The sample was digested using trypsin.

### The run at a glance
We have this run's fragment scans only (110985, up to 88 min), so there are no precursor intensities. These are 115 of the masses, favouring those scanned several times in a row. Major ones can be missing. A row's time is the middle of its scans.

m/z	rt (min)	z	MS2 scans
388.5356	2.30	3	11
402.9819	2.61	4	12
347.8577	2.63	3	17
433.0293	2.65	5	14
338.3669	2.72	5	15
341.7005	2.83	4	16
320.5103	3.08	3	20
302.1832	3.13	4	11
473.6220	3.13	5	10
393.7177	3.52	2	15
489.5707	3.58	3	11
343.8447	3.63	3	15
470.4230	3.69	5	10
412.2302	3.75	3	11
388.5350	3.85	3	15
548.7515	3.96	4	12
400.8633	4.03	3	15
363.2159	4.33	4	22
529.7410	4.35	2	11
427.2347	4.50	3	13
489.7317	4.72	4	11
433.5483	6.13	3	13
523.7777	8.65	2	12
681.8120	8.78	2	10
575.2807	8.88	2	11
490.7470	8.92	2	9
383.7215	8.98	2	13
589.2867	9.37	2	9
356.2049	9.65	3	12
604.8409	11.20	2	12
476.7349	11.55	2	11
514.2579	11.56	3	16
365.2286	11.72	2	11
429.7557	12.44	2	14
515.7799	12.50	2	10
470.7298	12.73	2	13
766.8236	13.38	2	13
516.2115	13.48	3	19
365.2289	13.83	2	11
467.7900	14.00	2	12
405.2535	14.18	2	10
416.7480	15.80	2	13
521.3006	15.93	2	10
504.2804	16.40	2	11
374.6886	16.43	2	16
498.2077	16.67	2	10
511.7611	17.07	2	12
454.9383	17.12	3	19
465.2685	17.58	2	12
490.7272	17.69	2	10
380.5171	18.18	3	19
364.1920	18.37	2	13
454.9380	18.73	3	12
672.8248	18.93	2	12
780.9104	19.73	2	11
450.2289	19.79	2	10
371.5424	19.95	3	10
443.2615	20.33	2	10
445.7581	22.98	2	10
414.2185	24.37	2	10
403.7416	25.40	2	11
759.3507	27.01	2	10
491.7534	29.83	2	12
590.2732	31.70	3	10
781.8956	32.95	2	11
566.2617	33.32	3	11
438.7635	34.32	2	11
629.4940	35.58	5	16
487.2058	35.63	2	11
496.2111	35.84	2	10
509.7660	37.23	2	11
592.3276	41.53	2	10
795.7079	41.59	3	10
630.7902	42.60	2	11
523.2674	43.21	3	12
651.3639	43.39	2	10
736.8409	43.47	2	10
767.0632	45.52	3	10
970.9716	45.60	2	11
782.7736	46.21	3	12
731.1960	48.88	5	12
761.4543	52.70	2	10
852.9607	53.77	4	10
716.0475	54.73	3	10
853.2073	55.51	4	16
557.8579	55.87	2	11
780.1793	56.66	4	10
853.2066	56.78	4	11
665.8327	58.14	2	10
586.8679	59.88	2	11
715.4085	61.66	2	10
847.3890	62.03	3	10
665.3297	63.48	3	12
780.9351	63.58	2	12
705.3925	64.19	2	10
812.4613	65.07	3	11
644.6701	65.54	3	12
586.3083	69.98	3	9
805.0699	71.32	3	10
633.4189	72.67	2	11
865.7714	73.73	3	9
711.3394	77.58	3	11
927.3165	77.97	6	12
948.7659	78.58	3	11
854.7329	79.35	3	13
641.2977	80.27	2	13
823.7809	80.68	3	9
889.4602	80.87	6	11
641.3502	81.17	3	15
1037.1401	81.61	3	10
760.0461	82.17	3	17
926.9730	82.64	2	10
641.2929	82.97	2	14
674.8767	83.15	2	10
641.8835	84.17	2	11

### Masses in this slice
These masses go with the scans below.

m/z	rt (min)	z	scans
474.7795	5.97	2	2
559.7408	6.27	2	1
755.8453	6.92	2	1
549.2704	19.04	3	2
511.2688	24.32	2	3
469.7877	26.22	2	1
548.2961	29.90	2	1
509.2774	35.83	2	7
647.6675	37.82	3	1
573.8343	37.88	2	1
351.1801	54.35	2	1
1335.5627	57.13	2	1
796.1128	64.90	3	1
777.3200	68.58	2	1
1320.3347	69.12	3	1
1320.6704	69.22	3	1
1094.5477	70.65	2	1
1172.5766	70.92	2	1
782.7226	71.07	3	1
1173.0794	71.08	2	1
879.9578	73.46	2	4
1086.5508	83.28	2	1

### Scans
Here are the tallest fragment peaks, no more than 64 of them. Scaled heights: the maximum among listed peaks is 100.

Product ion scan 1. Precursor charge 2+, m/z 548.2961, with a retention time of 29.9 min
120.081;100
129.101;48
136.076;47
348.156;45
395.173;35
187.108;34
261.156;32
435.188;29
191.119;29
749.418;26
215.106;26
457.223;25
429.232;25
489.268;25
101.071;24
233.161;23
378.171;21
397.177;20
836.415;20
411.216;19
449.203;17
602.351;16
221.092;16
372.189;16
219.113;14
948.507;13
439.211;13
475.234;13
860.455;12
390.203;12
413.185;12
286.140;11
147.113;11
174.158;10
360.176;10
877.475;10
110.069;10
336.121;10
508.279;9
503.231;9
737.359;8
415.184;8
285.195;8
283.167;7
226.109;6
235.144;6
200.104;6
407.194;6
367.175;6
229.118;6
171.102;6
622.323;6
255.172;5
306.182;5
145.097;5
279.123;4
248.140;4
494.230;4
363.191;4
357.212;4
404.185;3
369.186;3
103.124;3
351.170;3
Assigned peaks: 147.11 = y1 +K; 261.16 = y2 +N; 390.20 = y3 +E; 489.27 = y4 +V; 602.35 = y5 +I; 749.42 = y6 +F; 877.48 = y7 +Q; 948.51 = y8 +A; 219.11 = b2 +FA; 372.19 = y3-H2O; 860.46 = y7-NH3; 191.12 = a2; 101.07 = Imm-Q; 120.08 = Imm-F
Matches: {"FAQFIVENK": 0.99}

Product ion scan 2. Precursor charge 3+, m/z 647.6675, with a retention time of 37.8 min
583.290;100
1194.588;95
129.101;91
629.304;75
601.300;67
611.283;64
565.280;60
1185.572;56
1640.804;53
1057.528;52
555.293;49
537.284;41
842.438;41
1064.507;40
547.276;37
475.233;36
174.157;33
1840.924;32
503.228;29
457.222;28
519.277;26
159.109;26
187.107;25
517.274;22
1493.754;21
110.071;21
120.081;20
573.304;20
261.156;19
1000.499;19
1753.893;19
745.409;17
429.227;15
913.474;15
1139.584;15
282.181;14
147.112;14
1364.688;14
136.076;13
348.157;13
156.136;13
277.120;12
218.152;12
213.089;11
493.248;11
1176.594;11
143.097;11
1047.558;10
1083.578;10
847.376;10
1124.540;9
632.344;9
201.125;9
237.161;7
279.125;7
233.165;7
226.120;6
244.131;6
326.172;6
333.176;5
Assigned peaks: 147.11 = y1 +K; 261.16 = y2 +N; 517.27 = y5 +AGQ; 842.44 = y8 +PDI; 913.47 = y9 +A; 1000.50 = y10 +S; 1057.53 = y11 +G; 1194.59 = y12 +H; 1364.69 = y14 +AV; 1640.80 = y16 +FE; 1753.89 = y17 +I; 1840.92 = y18 +S; 187.11 = b2 +VS; 129.10 = y1-H2O; 244.13 = y2-NH3; 282.18 = b3-H2O; 326.17 = internal-PDI; 348.16 = internal-FEA; 110.07 = Imm-H; 120.08 = Imm-F
Matches: {"VSIFEAVHGSAPDIAGQNK as its M+1 isotope": 0.99}

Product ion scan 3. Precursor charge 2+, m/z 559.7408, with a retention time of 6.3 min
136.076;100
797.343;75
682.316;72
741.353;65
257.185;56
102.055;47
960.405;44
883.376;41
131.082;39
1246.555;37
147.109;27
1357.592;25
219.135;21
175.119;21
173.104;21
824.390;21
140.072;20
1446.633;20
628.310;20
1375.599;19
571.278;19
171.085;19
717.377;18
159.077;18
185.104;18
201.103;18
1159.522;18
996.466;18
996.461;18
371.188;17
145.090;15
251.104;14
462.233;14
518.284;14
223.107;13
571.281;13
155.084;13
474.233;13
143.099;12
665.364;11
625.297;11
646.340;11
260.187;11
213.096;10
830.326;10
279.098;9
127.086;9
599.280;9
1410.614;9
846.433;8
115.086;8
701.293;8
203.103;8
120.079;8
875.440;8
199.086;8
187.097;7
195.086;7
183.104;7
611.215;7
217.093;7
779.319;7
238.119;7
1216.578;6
Assigned peaks: 175.12 = y1 +R; 462.23 = y4 +EAS; 625.30 = y5 +Y; 682.32 = y6 +G; 797.34 = y7 +D; 960.41 = y8 +Y; 159.08 = b2 +SA; 131.08 = a2; 102.06 = Imm-E; 136.08 = Imm-Y
Matches: {"SAYDGYEASR": 0.99}

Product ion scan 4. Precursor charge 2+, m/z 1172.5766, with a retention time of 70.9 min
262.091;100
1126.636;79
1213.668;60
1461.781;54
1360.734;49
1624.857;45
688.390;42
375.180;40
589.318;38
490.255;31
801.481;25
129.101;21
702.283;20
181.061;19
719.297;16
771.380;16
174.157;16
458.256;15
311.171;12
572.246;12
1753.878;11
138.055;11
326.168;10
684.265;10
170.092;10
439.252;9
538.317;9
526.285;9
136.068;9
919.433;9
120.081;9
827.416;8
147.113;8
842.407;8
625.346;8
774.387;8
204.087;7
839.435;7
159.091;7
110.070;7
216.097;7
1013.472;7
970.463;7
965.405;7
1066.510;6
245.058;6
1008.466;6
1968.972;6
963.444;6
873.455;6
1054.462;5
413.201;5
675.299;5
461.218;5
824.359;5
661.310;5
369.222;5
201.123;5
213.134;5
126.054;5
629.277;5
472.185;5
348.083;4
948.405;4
Assigned peaks: 147.11 = y1 +K; 490.26 = y4 +DLD; 589.32 = y5 +V; 688.39 = y6 +V; 801.48 = y7 +I; 1126.64 = y10 +PEV; 1213.67 = y11 +S; 1360.73 = y12 +F; 1461.78 = y13 +T; 1624.86 = y14 +Y; 1753.88 = y15 +E; 1968.97 = y17 +NT; 719.30 = b6; 129.10 = y1-H2O; 245.06 = b2-NH3; 311.17 = b3-CH4SO; 472.19 = b4-NH3; 572.25 = b5-H2O; 702.28 = b6-NH3; 965.41 = b8-H2O; 216.10 = internal-NT; 326.17 = internal-PEV; 413.20 = internal-SPEV; 120.08 = Imm-F
Matches: {"NM[Oxidation]LNTEYTFSPEVIVVDLDK as its M+1 isotope": 0.99}

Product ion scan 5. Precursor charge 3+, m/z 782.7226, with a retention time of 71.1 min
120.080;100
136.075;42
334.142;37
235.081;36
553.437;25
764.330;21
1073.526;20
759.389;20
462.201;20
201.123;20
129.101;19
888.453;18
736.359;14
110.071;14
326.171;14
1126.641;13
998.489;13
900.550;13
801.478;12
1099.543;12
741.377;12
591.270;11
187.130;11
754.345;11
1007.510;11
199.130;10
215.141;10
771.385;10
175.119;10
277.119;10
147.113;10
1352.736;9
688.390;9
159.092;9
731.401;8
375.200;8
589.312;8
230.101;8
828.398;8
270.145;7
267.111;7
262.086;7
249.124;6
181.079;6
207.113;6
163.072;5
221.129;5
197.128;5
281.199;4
Assigned peaks: 147.11 = y1 +K; 589.31 = y5; 688.39 = y6 +V; 801.48 = y7 +I; 900.55 = y8 +V; 1126.64 = y10 +PE; 731.40 = y13++ +TFS; 262.09 = b2 +NM[Oxidation]; 129.10 = y1-H2O; 326.17 = internal-PEV; 120.08 = Imm-F; 136.08 = Imm-Y
Matches: {"NM[Oxidation]LNTEYTFSPEVIVVDLDK as its M+3 isotope": 0.90}

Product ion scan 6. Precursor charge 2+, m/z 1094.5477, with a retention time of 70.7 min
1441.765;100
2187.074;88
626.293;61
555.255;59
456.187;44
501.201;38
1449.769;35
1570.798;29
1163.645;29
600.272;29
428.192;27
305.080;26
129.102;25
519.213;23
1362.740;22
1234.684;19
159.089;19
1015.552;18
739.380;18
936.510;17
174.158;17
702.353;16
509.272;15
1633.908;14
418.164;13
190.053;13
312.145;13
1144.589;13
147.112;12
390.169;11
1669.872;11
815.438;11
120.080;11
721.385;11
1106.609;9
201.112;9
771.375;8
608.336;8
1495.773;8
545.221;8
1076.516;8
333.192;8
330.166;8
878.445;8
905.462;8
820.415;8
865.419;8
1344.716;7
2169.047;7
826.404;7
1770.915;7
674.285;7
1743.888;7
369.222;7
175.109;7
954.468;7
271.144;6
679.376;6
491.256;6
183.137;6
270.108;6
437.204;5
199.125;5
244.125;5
Assigned peaks: 702.35 = y6; 815.44 = y7 +I; 1015.55 = y9 +SL; 1144.59 = y10 +E; 1344.72 = y12 +SL; 1441.77 = y13 +P; 721.39 = y13++; 1570.80 = y14 +E; 1669.87 = y15 +V; 1770.92 = y16 +T; 190.05 = b1 +[Acetyl]-M[Oxidation]; 305.08 = b2 +D; 418.16 = b3 +L; 519.21 = b4 +T; 501.20 = b4-H2O; 600.27 = b5-H2O; 390.17 = a3; 330.17 = internal-DLT
Matches: {"[Acetyl]-M[Oxidation]DLTVEPSLESLITSTTHR": 0.99}

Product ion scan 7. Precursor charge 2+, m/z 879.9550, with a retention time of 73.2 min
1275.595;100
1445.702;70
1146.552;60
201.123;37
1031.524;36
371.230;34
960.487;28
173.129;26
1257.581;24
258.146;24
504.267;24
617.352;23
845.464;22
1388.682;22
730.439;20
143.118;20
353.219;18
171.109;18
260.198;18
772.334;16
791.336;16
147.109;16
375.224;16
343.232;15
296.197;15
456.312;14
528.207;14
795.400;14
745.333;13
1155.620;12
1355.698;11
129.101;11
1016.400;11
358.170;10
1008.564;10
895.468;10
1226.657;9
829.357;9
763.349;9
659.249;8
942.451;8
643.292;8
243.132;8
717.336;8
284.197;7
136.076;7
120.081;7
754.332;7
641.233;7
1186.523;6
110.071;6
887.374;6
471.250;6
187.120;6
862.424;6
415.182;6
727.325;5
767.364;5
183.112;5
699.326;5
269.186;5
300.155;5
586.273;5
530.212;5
Assigned peaks: 260.20 = y2 +IK; 375.22 = y3 +D; 504.27 = y4 +E; 617.35 = y5 +L; 730.44 = y6 +L; 845.46 = y7 +D; 960.49 = y8 +D; 1031.52 = y9 +A; 1146.55 = y10 +D; 1275.60 = y11 +E; 1388.68 = y12 +I; 1445.70 = y13 +G; 201.12 = b2 +LS; 371.23 = b4 +IG; 129.10 = y1-H2O; 1257.58 = y11-H2O; 183.11 = b2-H2O; 296.20 = b3-H2O; 353.22 = b4-H2O; 173.13 = a2; 343.23 = a4; 243.13 = internal-IE; 258.15 = internal-SIG; 284.20 = internal-IGI; 300.16 = internal-GIE; 415.18 = internal-GIED
Matches: {"LSIGIEDADDLLEDIK": 0.99}

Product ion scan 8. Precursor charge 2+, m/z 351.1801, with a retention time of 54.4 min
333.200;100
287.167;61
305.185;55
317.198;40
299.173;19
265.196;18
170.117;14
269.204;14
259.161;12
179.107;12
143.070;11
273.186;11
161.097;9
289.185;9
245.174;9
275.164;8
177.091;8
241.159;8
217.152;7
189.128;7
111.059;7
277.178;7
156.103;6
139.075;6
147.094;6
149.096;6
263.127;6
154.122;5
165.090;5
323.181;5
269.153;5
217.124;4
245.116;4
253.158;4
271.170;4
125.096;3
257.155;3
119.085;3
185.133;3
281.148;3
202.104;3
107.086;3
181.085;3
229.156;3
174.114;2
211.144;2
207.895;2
Assigned peaks: none made
Matches: none found

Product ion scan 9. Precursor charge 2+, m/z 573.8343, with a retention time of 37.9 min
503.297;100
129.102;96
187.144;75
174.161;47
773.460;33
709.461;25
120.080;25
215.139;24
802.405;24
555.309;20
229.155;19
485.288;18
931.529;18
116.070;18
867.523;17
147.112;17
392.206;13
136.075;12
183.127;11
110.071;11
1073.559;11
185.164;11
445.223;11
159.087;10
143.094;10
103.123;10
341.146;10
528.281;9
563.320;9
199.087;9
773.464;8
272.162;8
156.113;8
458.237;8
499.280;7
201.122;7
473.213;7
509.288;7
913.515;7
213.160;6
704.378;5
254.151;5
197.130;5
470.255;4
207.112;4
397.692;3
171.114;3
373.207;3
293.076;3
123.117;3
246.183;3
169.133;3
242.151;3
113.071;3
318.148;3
Assigned peaks: 147.11 = y1 +K; 246.18 = y2 +V; 563.32 = y5 +GM[Oxidation]L; 773.46 = y7 +PI; 931.53 = y9 +GT; 215.14 = b2 +TL; 272.16 = b3 +G; 373.21 = b4 +T; 470.26 = b5 +P; 129.10 = y1-H2O; 229.16 = y2-NH3; 709.46 = y7-CH4SO; 867.52 = y9-CH4SO; 913.52 = y9-H2O; 197.13 = b2-H2O; 254.15 = b3-H2O; 187.14 = a2; 318.15 = internal-IGM[Oxidation]; 528.28 = internal-PIGM[Oxidation]L
Matches: {"TLGTPIGM[Oxidation]LVK as its M+1 isotope": 0.98}

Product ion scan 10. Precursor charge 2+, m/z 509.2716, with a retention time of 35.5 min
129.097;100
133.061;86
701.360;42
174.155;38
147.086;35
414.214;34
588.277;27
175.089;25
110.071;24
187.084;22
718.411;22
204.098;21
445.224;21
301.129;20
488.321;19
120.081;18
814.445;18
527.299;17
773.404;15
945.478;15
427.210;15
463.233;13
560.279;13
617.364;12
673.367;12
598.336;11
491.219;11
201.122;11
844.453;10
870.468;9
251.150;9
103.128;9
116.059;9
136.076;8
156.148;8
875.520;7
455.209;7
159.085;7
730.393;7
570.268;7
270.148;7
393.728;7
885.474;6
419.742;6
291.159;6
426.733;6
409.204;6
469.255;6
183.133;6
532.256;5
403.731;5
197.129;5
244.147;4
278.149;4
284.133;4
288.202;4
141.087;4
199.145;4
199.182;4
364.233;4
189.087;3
Assigned peaks: 133.06 = y1 +N; 204.10 = y2 +A; 730.39 = y6; 588.28 = b5; 701.36 = b6 +L; 814.45 = b7 +L; 885.47 = b8 +A; 270.15 = b3-H2O; 570.27 = b5-H2O; 560.28 = a5; 673.37 = a6; 364.23 = internal-HLL; 414.21 = internal-IYH; 527.30 = internal-IYHL; 110.07 = Imm-H; 136.08 = Imm-Y
Matches: {"SSIYHLLAN": 0.98}

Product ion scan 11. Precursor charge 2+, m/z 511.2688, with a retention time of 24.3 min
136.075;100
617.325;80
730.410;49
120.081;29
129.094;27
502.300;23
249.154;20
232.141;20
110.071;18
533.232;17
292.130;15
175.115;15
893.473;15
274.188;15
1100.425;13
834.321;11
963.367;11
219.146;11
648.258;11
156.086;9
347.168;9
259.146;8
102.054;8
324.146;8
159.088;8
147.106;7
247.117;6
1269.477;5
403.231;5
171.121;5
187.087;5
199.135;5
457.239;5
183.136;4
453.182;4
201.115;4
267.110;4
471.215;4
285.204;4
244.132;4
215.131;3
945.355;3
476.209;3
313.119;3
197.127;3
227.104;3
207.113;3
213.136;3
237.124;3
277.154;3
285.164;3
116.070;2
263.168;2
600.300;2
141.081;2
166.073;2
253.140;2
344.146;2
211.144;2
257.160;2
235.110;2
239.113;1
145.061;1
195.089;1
Assigned peaks: 274.19 = y2 +VR; 403.23 = y3 +E; 502.30 = y4 +V; 617.33 = y5 +D; 730.41 = y6 +I; 893.47 = y7 +Y; 292.13 = b3 +GAY; 257.16 = y2-NH3; 600.30 = y5-NH3; 207.11 = internal-AY-CO; 235.11 = internal-AY; 277.15 = internal-YI; 344.15 = internal-DVE; 102.05 = Imm-E; 136.08 = Imm-Y
Matches: {"GAYIDVEVR": 0.99}

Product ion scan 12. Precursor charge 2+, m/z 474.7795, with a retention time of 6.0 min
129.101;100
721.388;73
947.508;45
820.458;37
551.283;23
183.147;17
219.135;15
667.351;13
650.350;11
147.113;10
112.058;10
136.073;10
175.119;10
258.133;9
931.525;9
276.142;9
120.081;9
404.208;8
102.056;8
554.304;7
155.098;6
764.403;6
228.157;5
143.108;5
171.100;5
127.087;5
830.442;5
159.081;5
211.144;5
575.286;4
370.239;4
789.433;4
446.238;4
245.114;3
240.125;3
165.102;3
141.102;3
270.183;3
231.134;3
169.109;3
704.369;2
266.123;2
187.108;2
Assigned peaks: 147.11 = y1 +K; 404.21 = y3 +QE; 551.28 = y4 +F; 276.14 = y4++; 650.35 = y5 +V; 721.39 = y6 +A; 820.46 = y7 +V; 129.10 = y1-H2O; 704.37 = y6-NH3; 211.14 = b2-NH3; 270.18 = internal-VAV; 446.24 = internal-AVFQ; 102.06 = Imm-E; 120.08 = Imm-F
Matches: {"KVAVFQEK": 0.99}

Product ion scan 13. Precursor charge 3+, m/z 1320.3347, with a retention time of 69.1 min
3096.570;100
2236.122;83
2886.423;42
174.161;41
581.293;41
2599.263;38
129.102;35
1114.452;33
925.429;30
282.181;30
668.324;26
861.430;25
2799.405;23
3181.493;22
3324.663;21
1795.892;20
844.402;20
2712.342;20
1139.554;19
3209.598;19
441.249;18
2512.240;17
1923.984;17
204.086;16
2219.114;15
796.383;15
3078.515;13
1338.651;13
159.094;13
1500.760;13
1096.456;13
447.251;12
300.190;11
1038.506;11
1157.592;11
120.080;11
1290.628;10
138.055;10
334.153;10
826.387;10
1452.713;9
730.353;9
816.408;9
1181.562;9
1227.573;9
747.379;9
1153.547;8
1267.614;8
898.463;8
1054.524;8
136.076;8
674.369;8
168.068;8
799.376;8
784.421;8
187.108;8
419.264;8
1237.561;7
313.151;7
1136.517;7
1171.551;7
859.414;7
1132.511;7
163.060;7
Assigned peaks: 581.29 = y5; 668.32 = y6 +S; 796.38 = y7 +Q; 925.43 = y8 +E; 1038.51 = y9 +I; 1139.55 = y10 +T; 1267.61 = y11 +Q; 1338.65 = y12 +A; 1452.71 = y13 +N; 1795.89 = y16 +PVF; 898.46 = y16++; 1923.98 = y17 +K; 2236.12 = y20 +PSQ; 2512.24 = y22 +FE; 2599.26 = y23 +S; 2712.34 = y24 +L; 2799.41 = y25 +S; 2886.42 = y26 +S; 3096.57 = y28 +PI; 3324.66 = y30 +NN; 187.11 = b2 +VS; 300.19 = b3 +I; 747.38 = b6 +FWN; 861.43 = b7 +N; 129.10 = y1-H2O; 2219.11 = y20-NH3; 3078.52 = y28-H2O; 282.18 = b3-H2O; 730.35 = b6-NH3; 844.40 = b7-NH3; 1054.52 = b9-NH3; 313.15 = internal-PSQ; 334.15 = internal-FW; 441.25 = internal-PSQK; 120.08 = Imm-F; 136.08 = Imm-Y; 159.09 = Imm-W
Matches: {"VSIFWNNPISSLSFEPSQKPVFNAQTIEQSPSYSK as its M+2 isotope": 0.99}

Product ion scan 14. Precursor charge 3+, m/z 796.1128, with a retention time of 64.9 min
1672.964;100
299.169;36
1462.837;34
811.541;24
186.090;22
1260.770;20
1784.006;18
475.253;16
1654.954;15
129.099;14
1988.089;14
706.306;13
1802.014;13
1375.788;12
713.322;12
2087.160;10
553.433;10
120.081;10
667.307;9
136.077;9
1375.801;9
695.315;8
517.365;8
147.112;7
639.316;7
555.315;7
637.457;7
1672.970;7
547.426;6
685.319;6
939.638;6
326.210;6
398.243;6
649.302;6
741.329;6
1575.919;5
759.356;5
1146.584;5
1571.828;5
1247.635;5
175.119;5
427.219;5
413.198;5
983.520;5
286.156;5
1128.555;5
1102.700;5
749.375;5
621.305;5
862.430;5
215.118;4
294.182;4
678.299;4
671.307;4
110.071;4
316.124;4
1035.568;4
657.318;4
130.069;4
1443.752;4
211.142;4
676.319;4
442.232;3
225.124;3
Assigned peaks: 175.12 = y1 +R; 811.54 = y7; 939.64 = y8 +K; 1102.70 = y9 +Y; 1260.77 = y11 +GT; 1375.80 = y12 +N[Deamidated]; 1462.84 = y13 +S; 1575.92 = y14 +L; 1672.96 = y15 +P; 1802.01 = y16 +E; 1988.09 = y17 +W; 2087.16 = y18 +V; 186.09 = b2 +NA; 299.17 = b3 +I; 398.24 = b4 +V; 1654.95 = y15-H2O; 1784.01 = y16-H2O; 1035.57 = y18-NH3++; 286.16 = internal-VW; 427.22 = internal-EPLS; 136.08 = Imm-Y
Matches: {"NAIVWEPLSN[Deamidated]GTYKPTLVLLR as its M+1 isotope": 0.90}

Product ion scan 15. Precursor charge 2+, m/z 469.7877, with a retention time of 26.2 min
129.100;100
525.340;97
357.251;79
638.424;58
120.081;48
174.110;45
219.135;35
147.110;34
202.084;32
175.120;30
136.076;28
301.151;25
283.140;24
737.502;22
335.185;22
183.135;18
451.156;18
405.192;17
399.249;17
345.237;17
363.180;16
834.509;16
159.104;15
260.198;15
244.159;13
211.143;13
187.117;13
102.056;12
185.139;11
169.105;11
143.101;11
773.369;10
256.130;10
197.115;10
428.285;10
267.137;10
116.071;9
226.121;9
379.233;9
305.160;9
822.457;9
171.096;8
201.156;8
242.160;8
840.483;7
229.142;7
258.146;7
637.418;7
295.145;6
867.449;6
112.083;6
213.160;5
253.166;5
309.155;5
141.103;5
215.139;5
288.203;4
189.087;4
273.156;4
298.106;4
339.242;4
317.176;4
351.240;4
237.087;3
Assigned peaks: 260.20 = y2 +LK; 357.25 = y3 +P; 428.29 = y4 +A; 525.34 = y5 +P; 638.42 = y6 +L; 737.50 = y7 +V; 202.08 = b2 +NS; 301.15 = b3 +V; 339.24 = y3-H2O; 283.14 = b3-H2O; 273.16 = a3; 379.23 = internal-LPAP
Matches: {"NSVLPAPLK": 0.99}

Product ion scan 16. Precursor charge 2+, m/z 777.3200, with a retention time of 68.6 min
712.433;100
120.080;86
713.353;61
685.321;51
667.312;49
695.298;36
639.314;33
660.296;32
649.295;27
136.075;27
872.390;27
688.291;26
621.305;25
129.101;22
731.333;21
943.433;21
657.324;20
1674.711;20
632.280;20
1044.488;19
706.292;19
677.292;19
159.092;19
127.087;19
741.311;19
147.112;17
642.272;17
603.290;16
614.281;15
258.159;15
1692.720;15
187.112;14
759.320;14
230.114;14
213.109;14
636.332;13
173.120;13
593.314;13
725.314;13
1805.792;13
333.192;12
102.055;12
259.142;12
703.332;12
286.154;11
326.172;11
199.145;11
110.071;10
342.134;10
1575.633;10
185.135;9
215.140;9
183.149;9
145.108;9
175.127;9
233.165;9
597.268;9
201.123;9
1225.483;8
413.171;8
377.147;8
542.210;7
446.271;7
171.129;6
Assigned peaks: none made
Matches: none found

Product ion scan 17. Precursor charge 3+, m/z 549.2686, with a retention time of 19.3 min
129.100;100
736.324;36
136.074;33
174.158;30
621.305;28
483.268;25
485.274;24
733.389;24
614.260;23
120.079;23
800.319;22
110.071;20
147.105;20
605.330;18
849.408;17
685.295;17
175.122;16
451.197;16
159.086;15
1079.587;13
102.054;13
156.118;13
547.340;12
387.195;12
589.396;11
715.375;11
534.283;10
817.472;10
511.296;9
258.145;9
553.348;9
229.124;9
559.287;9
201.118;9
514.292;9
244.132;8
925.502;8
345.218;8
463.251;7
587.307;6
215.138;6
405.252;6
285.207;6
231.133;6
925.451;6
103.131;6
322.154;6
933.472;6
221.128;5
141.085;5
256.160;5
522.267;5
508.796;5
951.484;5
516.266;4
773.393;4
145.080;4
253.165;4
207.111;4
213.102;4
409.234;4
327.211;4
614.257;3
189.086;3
Assigned peaks: 175.12 = y1 +R; 322.15 = y2 +M[Oxidation]; 451.20 = y3 +E; 614.26 = y4 +Y; 685.30 = y5 +A; 800.32 = y6 +D; 405.25 = b3 +KYI; 534.28 = b4 +E; 605.33 = b5 +A; 733.39 = b6 +Q; 736.32 = y6-CH4SO; 849.41 = y7-CH4SO; 715.38 = b6-H2O; 102.05 = Imm-E; 136.07 = Imm-Y
Matches: {"KYIEAQLDAYEM[Oxidation]R": 0.99}

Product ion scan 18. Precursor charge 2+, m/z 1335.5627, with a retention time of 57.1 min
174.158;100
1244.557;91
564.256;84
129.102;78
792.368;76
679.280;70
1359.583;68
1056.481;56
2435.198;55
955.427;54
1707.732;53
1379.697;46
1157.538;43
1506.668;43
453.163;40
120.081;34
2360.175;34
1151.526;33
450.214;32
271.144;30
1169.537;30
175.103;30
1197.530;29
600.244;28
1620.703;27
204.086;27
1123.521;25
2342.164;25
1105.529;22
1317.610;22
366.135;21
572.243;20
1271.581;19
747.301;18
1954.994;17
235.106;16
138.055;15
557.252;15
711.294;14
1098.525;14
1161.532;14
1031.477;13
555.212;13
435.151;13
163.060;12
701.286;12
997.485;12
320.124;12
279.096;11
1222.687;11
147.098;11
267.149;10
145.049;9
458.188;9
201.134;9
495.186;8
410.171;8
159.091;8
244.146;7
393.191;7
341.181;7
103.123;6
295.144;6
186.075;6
Assigned peaks: 393.19 = y3 +MSR; 450.21 = y4 +G; 564.26 = y5 +N; 679.28 = y6 +D; 792.37 = y7 +L; 955.43 = y8 +Y; 1056.48 = y9 +T; 1157.54 = y10 +T; 1244.56 = y11 +S; 1359.58 = y12 +D; 1506.67 = y13 +F; 1620.70 = y14 +N; 1707.73 = y15 +S; 453.16 = b4; 747.30 = b6 +FF; 320.12 = b3-H2O; 435.15 = b4-H2O; 235.11 = internal-FS; 267.15 = internal-FF-CO; 279.10 = internal-YD; 295.14 = internal-FF; 410.17 = internal-DFF; 120.08 = Imm-F
Matches: {"SSYDFFSQSNFDSTTYLDNGMSR as its M+1 isotope": 0.99}

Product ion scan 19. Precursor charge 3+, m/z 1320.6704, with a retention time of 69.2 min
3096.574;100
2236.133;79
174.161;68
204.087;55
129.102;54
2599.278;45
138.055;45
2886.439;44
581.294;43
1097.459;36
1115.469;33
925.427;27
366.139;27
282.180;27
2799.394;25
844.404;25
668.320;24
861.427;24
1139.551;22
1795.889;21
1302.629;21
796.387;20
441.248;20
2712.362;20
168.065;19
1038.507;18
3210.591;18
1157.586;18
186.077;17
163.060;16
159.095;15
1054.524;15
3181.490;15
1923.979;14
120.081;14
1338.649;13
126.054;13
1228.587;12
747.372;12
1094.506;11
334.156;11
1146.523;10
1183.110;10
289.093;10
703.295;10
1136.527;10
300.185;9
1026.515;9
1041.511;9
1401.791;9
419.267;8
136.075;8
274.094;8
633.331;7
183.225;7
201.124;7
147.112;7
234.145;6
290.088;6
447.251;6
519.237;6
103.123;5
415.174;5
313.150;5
Assigned peaks: 147.11 = y1 +K; 234.15 = y2 +S; 581.29 = y5 +PSY; 668.32 = y6 +S; 796.39 = y7 +Q; 925.43 = y8 +E; 1038.51 = y9 +I; 1139.55 = y10 +T; 1338.65 = y12 +AQ; 1795.89 = y16; 1923.98 = y17 +K; 1026.52 = y18++ +Q; 2236.13 = y20 +PS; 1183.11 = y21++ +E; 2599.28 = y23 +SF; 2712.36 = y24 +L; 2799.39 = y25 +S; 2886.44 = y26 +S; 3096.57 = y28 +PI; 3210.59 = y29 +N; 633.33 = b5; 747.37 = b6 +N; 861.43 = b7 +N; 129.10 = y1-H2O; 282.18 = b3-H2O; 844.40 = b7-NH3; 1054.52 = b9-NH3; 1228.59 = b11-NH3; 201.12 = internal-SI; 313.15 = internal-PSQ; 334.16 = internal-FW; 415.17 = internal-WNN; 441.25 = internal-PSQK; 120.08 = Imm-F; 136.08 = Imm-Y
Matches: {"VSIFWNNPISSLSFEPSQKPVFNAQTIEQSPSYSK as its M+3 isotope": 0.99}

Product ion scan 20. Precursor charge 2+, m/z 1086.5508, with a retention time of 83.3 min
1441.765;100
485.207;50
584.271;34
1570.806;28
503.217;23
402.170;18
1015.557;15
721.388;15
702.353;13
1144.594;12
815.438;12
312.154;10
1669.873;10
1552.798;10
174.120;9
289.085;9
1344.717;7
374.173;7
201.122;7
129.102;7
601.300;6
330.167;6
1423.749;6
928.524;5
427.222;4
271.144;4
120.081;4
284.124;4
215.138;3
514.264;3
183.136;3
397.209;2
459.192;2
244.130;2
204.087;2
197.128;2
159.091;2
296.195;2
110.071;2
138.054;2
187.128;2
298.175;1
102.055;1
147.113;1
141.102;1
Against scan 6, the neutral mass is about 15.99 Da lighter. Shared peaks include scan 6's y7, y9, y10, y12, y13, y13++, y14 and y15. Moved by the same mass: scan 6's b2 to 289.09, b3 to 402.17, b4 to 503.22.
Assigned peaks: 601.30 = y5; 702.35 = y6 +T; 815.44 = y7 +I; 928.52 = y8 +L; 1015.56 = y9 +S; 1144.59 = y10 +E; 1344.72 = y12 +SL; 1441.77 = y13 +P; 721.39 = y13++; 1570.81 = y14 +E; 1669.87 = y15 +V; 289.09 = b2 +[Acetyl]-MD; 402.17 = b3 +L; 503.22 = b4 +T; 1423.75 = y13-H2O; 1552.80 = y14-H2O; 485.21 = b4-H2O; 584.27 = b5-H2O; 374.17 = a3; 197.13 = internal-LT-H2O; 201.12 = internal-TV; 215.14 = internal-LT; 298.18 = internal-PSL; 312.15 = internal-DLT-H2O; 330.17 = internal-DLT; 427.22 = internal-TVEP; 102.06 = Imm-E; 110.07 = Imm-H
Matches: {"[Acetyl]-MDLTVEPSLESLITSTTHR": 0.99}

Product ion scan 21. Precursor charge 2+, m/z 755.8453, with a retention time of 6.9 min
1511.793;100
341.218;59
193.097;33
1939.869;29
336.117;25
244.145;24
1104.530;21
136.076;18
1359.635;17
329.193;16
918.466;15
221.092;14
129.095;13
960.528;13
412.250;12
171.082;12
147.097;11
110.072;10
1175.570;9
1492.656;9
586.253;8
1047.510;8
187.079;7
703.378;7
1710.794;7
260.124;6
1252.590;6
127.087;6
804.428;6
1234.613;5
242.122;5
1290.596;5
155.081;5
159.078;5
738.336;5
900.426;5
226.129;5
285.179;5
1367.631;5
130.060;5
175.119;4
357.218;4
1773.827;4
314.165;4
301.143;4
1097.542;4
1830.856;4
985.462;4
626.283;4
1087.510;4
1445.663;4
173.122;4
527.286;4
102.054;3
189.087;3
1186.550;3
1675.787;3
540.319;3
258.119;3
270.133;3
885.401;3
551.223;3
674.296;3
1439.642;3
Assigned peaks: 341.22 = y3 +PPK; 540.32 = y5 +QA; 703.38 = y6 +Y; 804.43 = y7 +T; 918.47 = y8 +N; 1047.51 = y9 +E; 1104.53 = y10 +G; 1175.57 = y11 +A; 1290.60 = y12 +D; 221.09 = b2 +GY; 336.12 = b3 +D; 1087.51 = y10-NH3; 193.10 = a2; 102.05 = Imm-E; 136.08 = Imm-Y
Matches: {"GYDAGENTYQAPPK": 0.99}

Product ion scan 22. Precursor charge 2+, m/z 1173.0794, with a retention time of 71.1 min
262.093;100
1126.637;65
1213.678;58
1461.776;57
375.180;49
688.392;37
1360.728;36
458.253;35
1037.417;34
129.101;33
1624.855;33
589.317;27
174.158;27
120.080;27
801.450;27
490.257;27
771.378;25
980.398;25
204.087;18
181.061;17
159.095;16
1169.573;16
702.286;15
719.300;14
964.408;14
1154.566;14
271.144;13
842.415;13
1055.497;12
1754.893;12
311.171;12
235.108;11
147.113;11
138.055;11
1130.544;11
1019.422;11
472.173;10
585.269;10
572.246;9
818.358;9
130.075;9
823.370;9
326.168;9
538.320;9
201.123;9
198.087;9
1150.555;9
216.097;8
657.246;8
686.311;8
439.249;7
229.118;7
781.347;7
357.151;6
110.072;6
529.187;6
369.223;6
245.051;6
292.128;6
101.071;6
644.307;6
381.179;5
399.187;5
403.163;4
Assigned peaks: 147.11 = y1 +K; 490.26 = y4 +DLD; 589.32 = y5 +V; 688.39 = y6 +V; 1126.64 = y10; 1213.68 = y11 +S; 1360.73 = y12 +F; 1461.78 = y13 +T; 1624.86 = y14 +Y; 719.30 = b6; 129.10 = y1-H2O; 198.09 = b2-CH4SO; 311.17 = b3-CH4SO; 572.25 = b5-H2O; 702.29 = b6-NH3; 326.17 = internal-PEV; 120.08 = Imm-F
Matches: {"NM[Oxidation]LNTEYTFSPEVIVVDLDK as its M+2 isotope": 0.90}

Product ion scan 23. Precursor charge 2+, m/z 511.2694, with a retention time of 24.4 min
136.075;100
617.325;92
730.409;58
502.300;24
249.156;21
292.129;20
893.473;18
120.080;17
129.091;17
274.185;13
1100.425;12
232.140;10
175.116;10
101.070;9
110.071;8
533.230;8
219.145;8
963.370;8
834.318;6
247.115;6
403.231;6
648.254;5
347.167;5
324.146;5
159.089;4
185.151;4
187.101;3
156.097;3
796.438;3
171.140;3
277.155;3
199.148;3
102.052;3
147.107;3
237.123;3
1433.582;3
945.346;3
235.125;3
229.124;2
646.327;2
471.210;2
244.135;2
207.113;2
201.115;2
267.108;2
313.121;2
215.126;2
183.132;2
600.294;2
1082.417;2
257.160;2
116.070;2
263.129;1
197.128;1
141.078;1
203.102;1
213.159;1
Same precursor as scan 11 and at about the same time. The peaks in common include scan 11's b3, y2, y3, y4, y5, y6 and y7.
Assigned peaks: 175.12 = y1 +R; 274.19 = y2 +V; 403.23 = y3 +E; 502.30 = y4 +V; 617.33 = y5 +D; 730.41 = y6 +I; 893.47 = y7 +Y; 292.13 = b3 +GAY; 257.16 = y2-NH3; 600.29 = y5-NH3; 101.07 = a2; 277.16 = internal-YI; 136.08 = Imm-Y
Matches: {"GAYIDVEVR": 0.99}

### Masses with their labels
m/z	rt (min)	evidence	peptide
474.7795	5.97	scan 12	KVAVFQEK
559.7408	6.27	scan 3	SAYDGYEASR
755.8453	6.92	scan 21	GYDAGENTYQAPPK
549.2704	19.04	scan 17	KYIEAQLDAYEM[Oxidation]R
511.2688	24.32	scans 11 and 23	GAYIDVEVR
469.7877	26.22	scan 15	NSVLPAPLK
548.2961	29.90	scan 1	FAQFIVENK
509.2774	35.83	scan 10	SSIYHLLAN
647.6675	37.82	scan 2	VSIFEAVHGSAPDIAGQNK as its M+1 isotope
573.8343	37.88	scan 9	TLGTPIGM[Oxidation]LVK as its M+1 isotope
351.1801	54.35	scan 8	not assigned
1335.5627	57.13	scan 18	SSYDFFSQSNFDSTTYLDNGMSR as its M+1 isotope
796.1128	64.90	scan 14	NAIVWEPLSN[Deamidated]GTYKPTLVLLR as its M+1 isotope
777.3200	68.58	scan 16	not assigned
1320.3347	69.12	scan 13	VSIFWNNPISSLSFEPSQKPVFNAQTIEQSPSYSK as its M+2 isotope
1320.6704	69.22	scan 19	VSIFWNNPISSLSFEPSQKPVFNAQTIEQSPSYSK as its M+3 isotope
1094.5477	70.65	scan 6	[Acetyl]-M[Oxidation]DLTVEPSLESLITSTTHR
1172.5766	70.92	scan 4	NM[Oxidation]LNTEYTFSPEVIVVDLDK as its M+1 isotope
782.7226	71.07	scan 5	NM[Oxidation]LNTEYTFSPEVIVVDLDK as its M+3 isotope
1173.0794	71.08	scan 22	NM[Oxidation]LNTEYTFSPEVIVVDLDK as its M+2 isotope
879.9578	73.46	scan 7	LSIGIEDADDLLEDIK
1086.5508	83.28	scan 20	[Acetyl]-MDLTVEPSLESLITSTTHR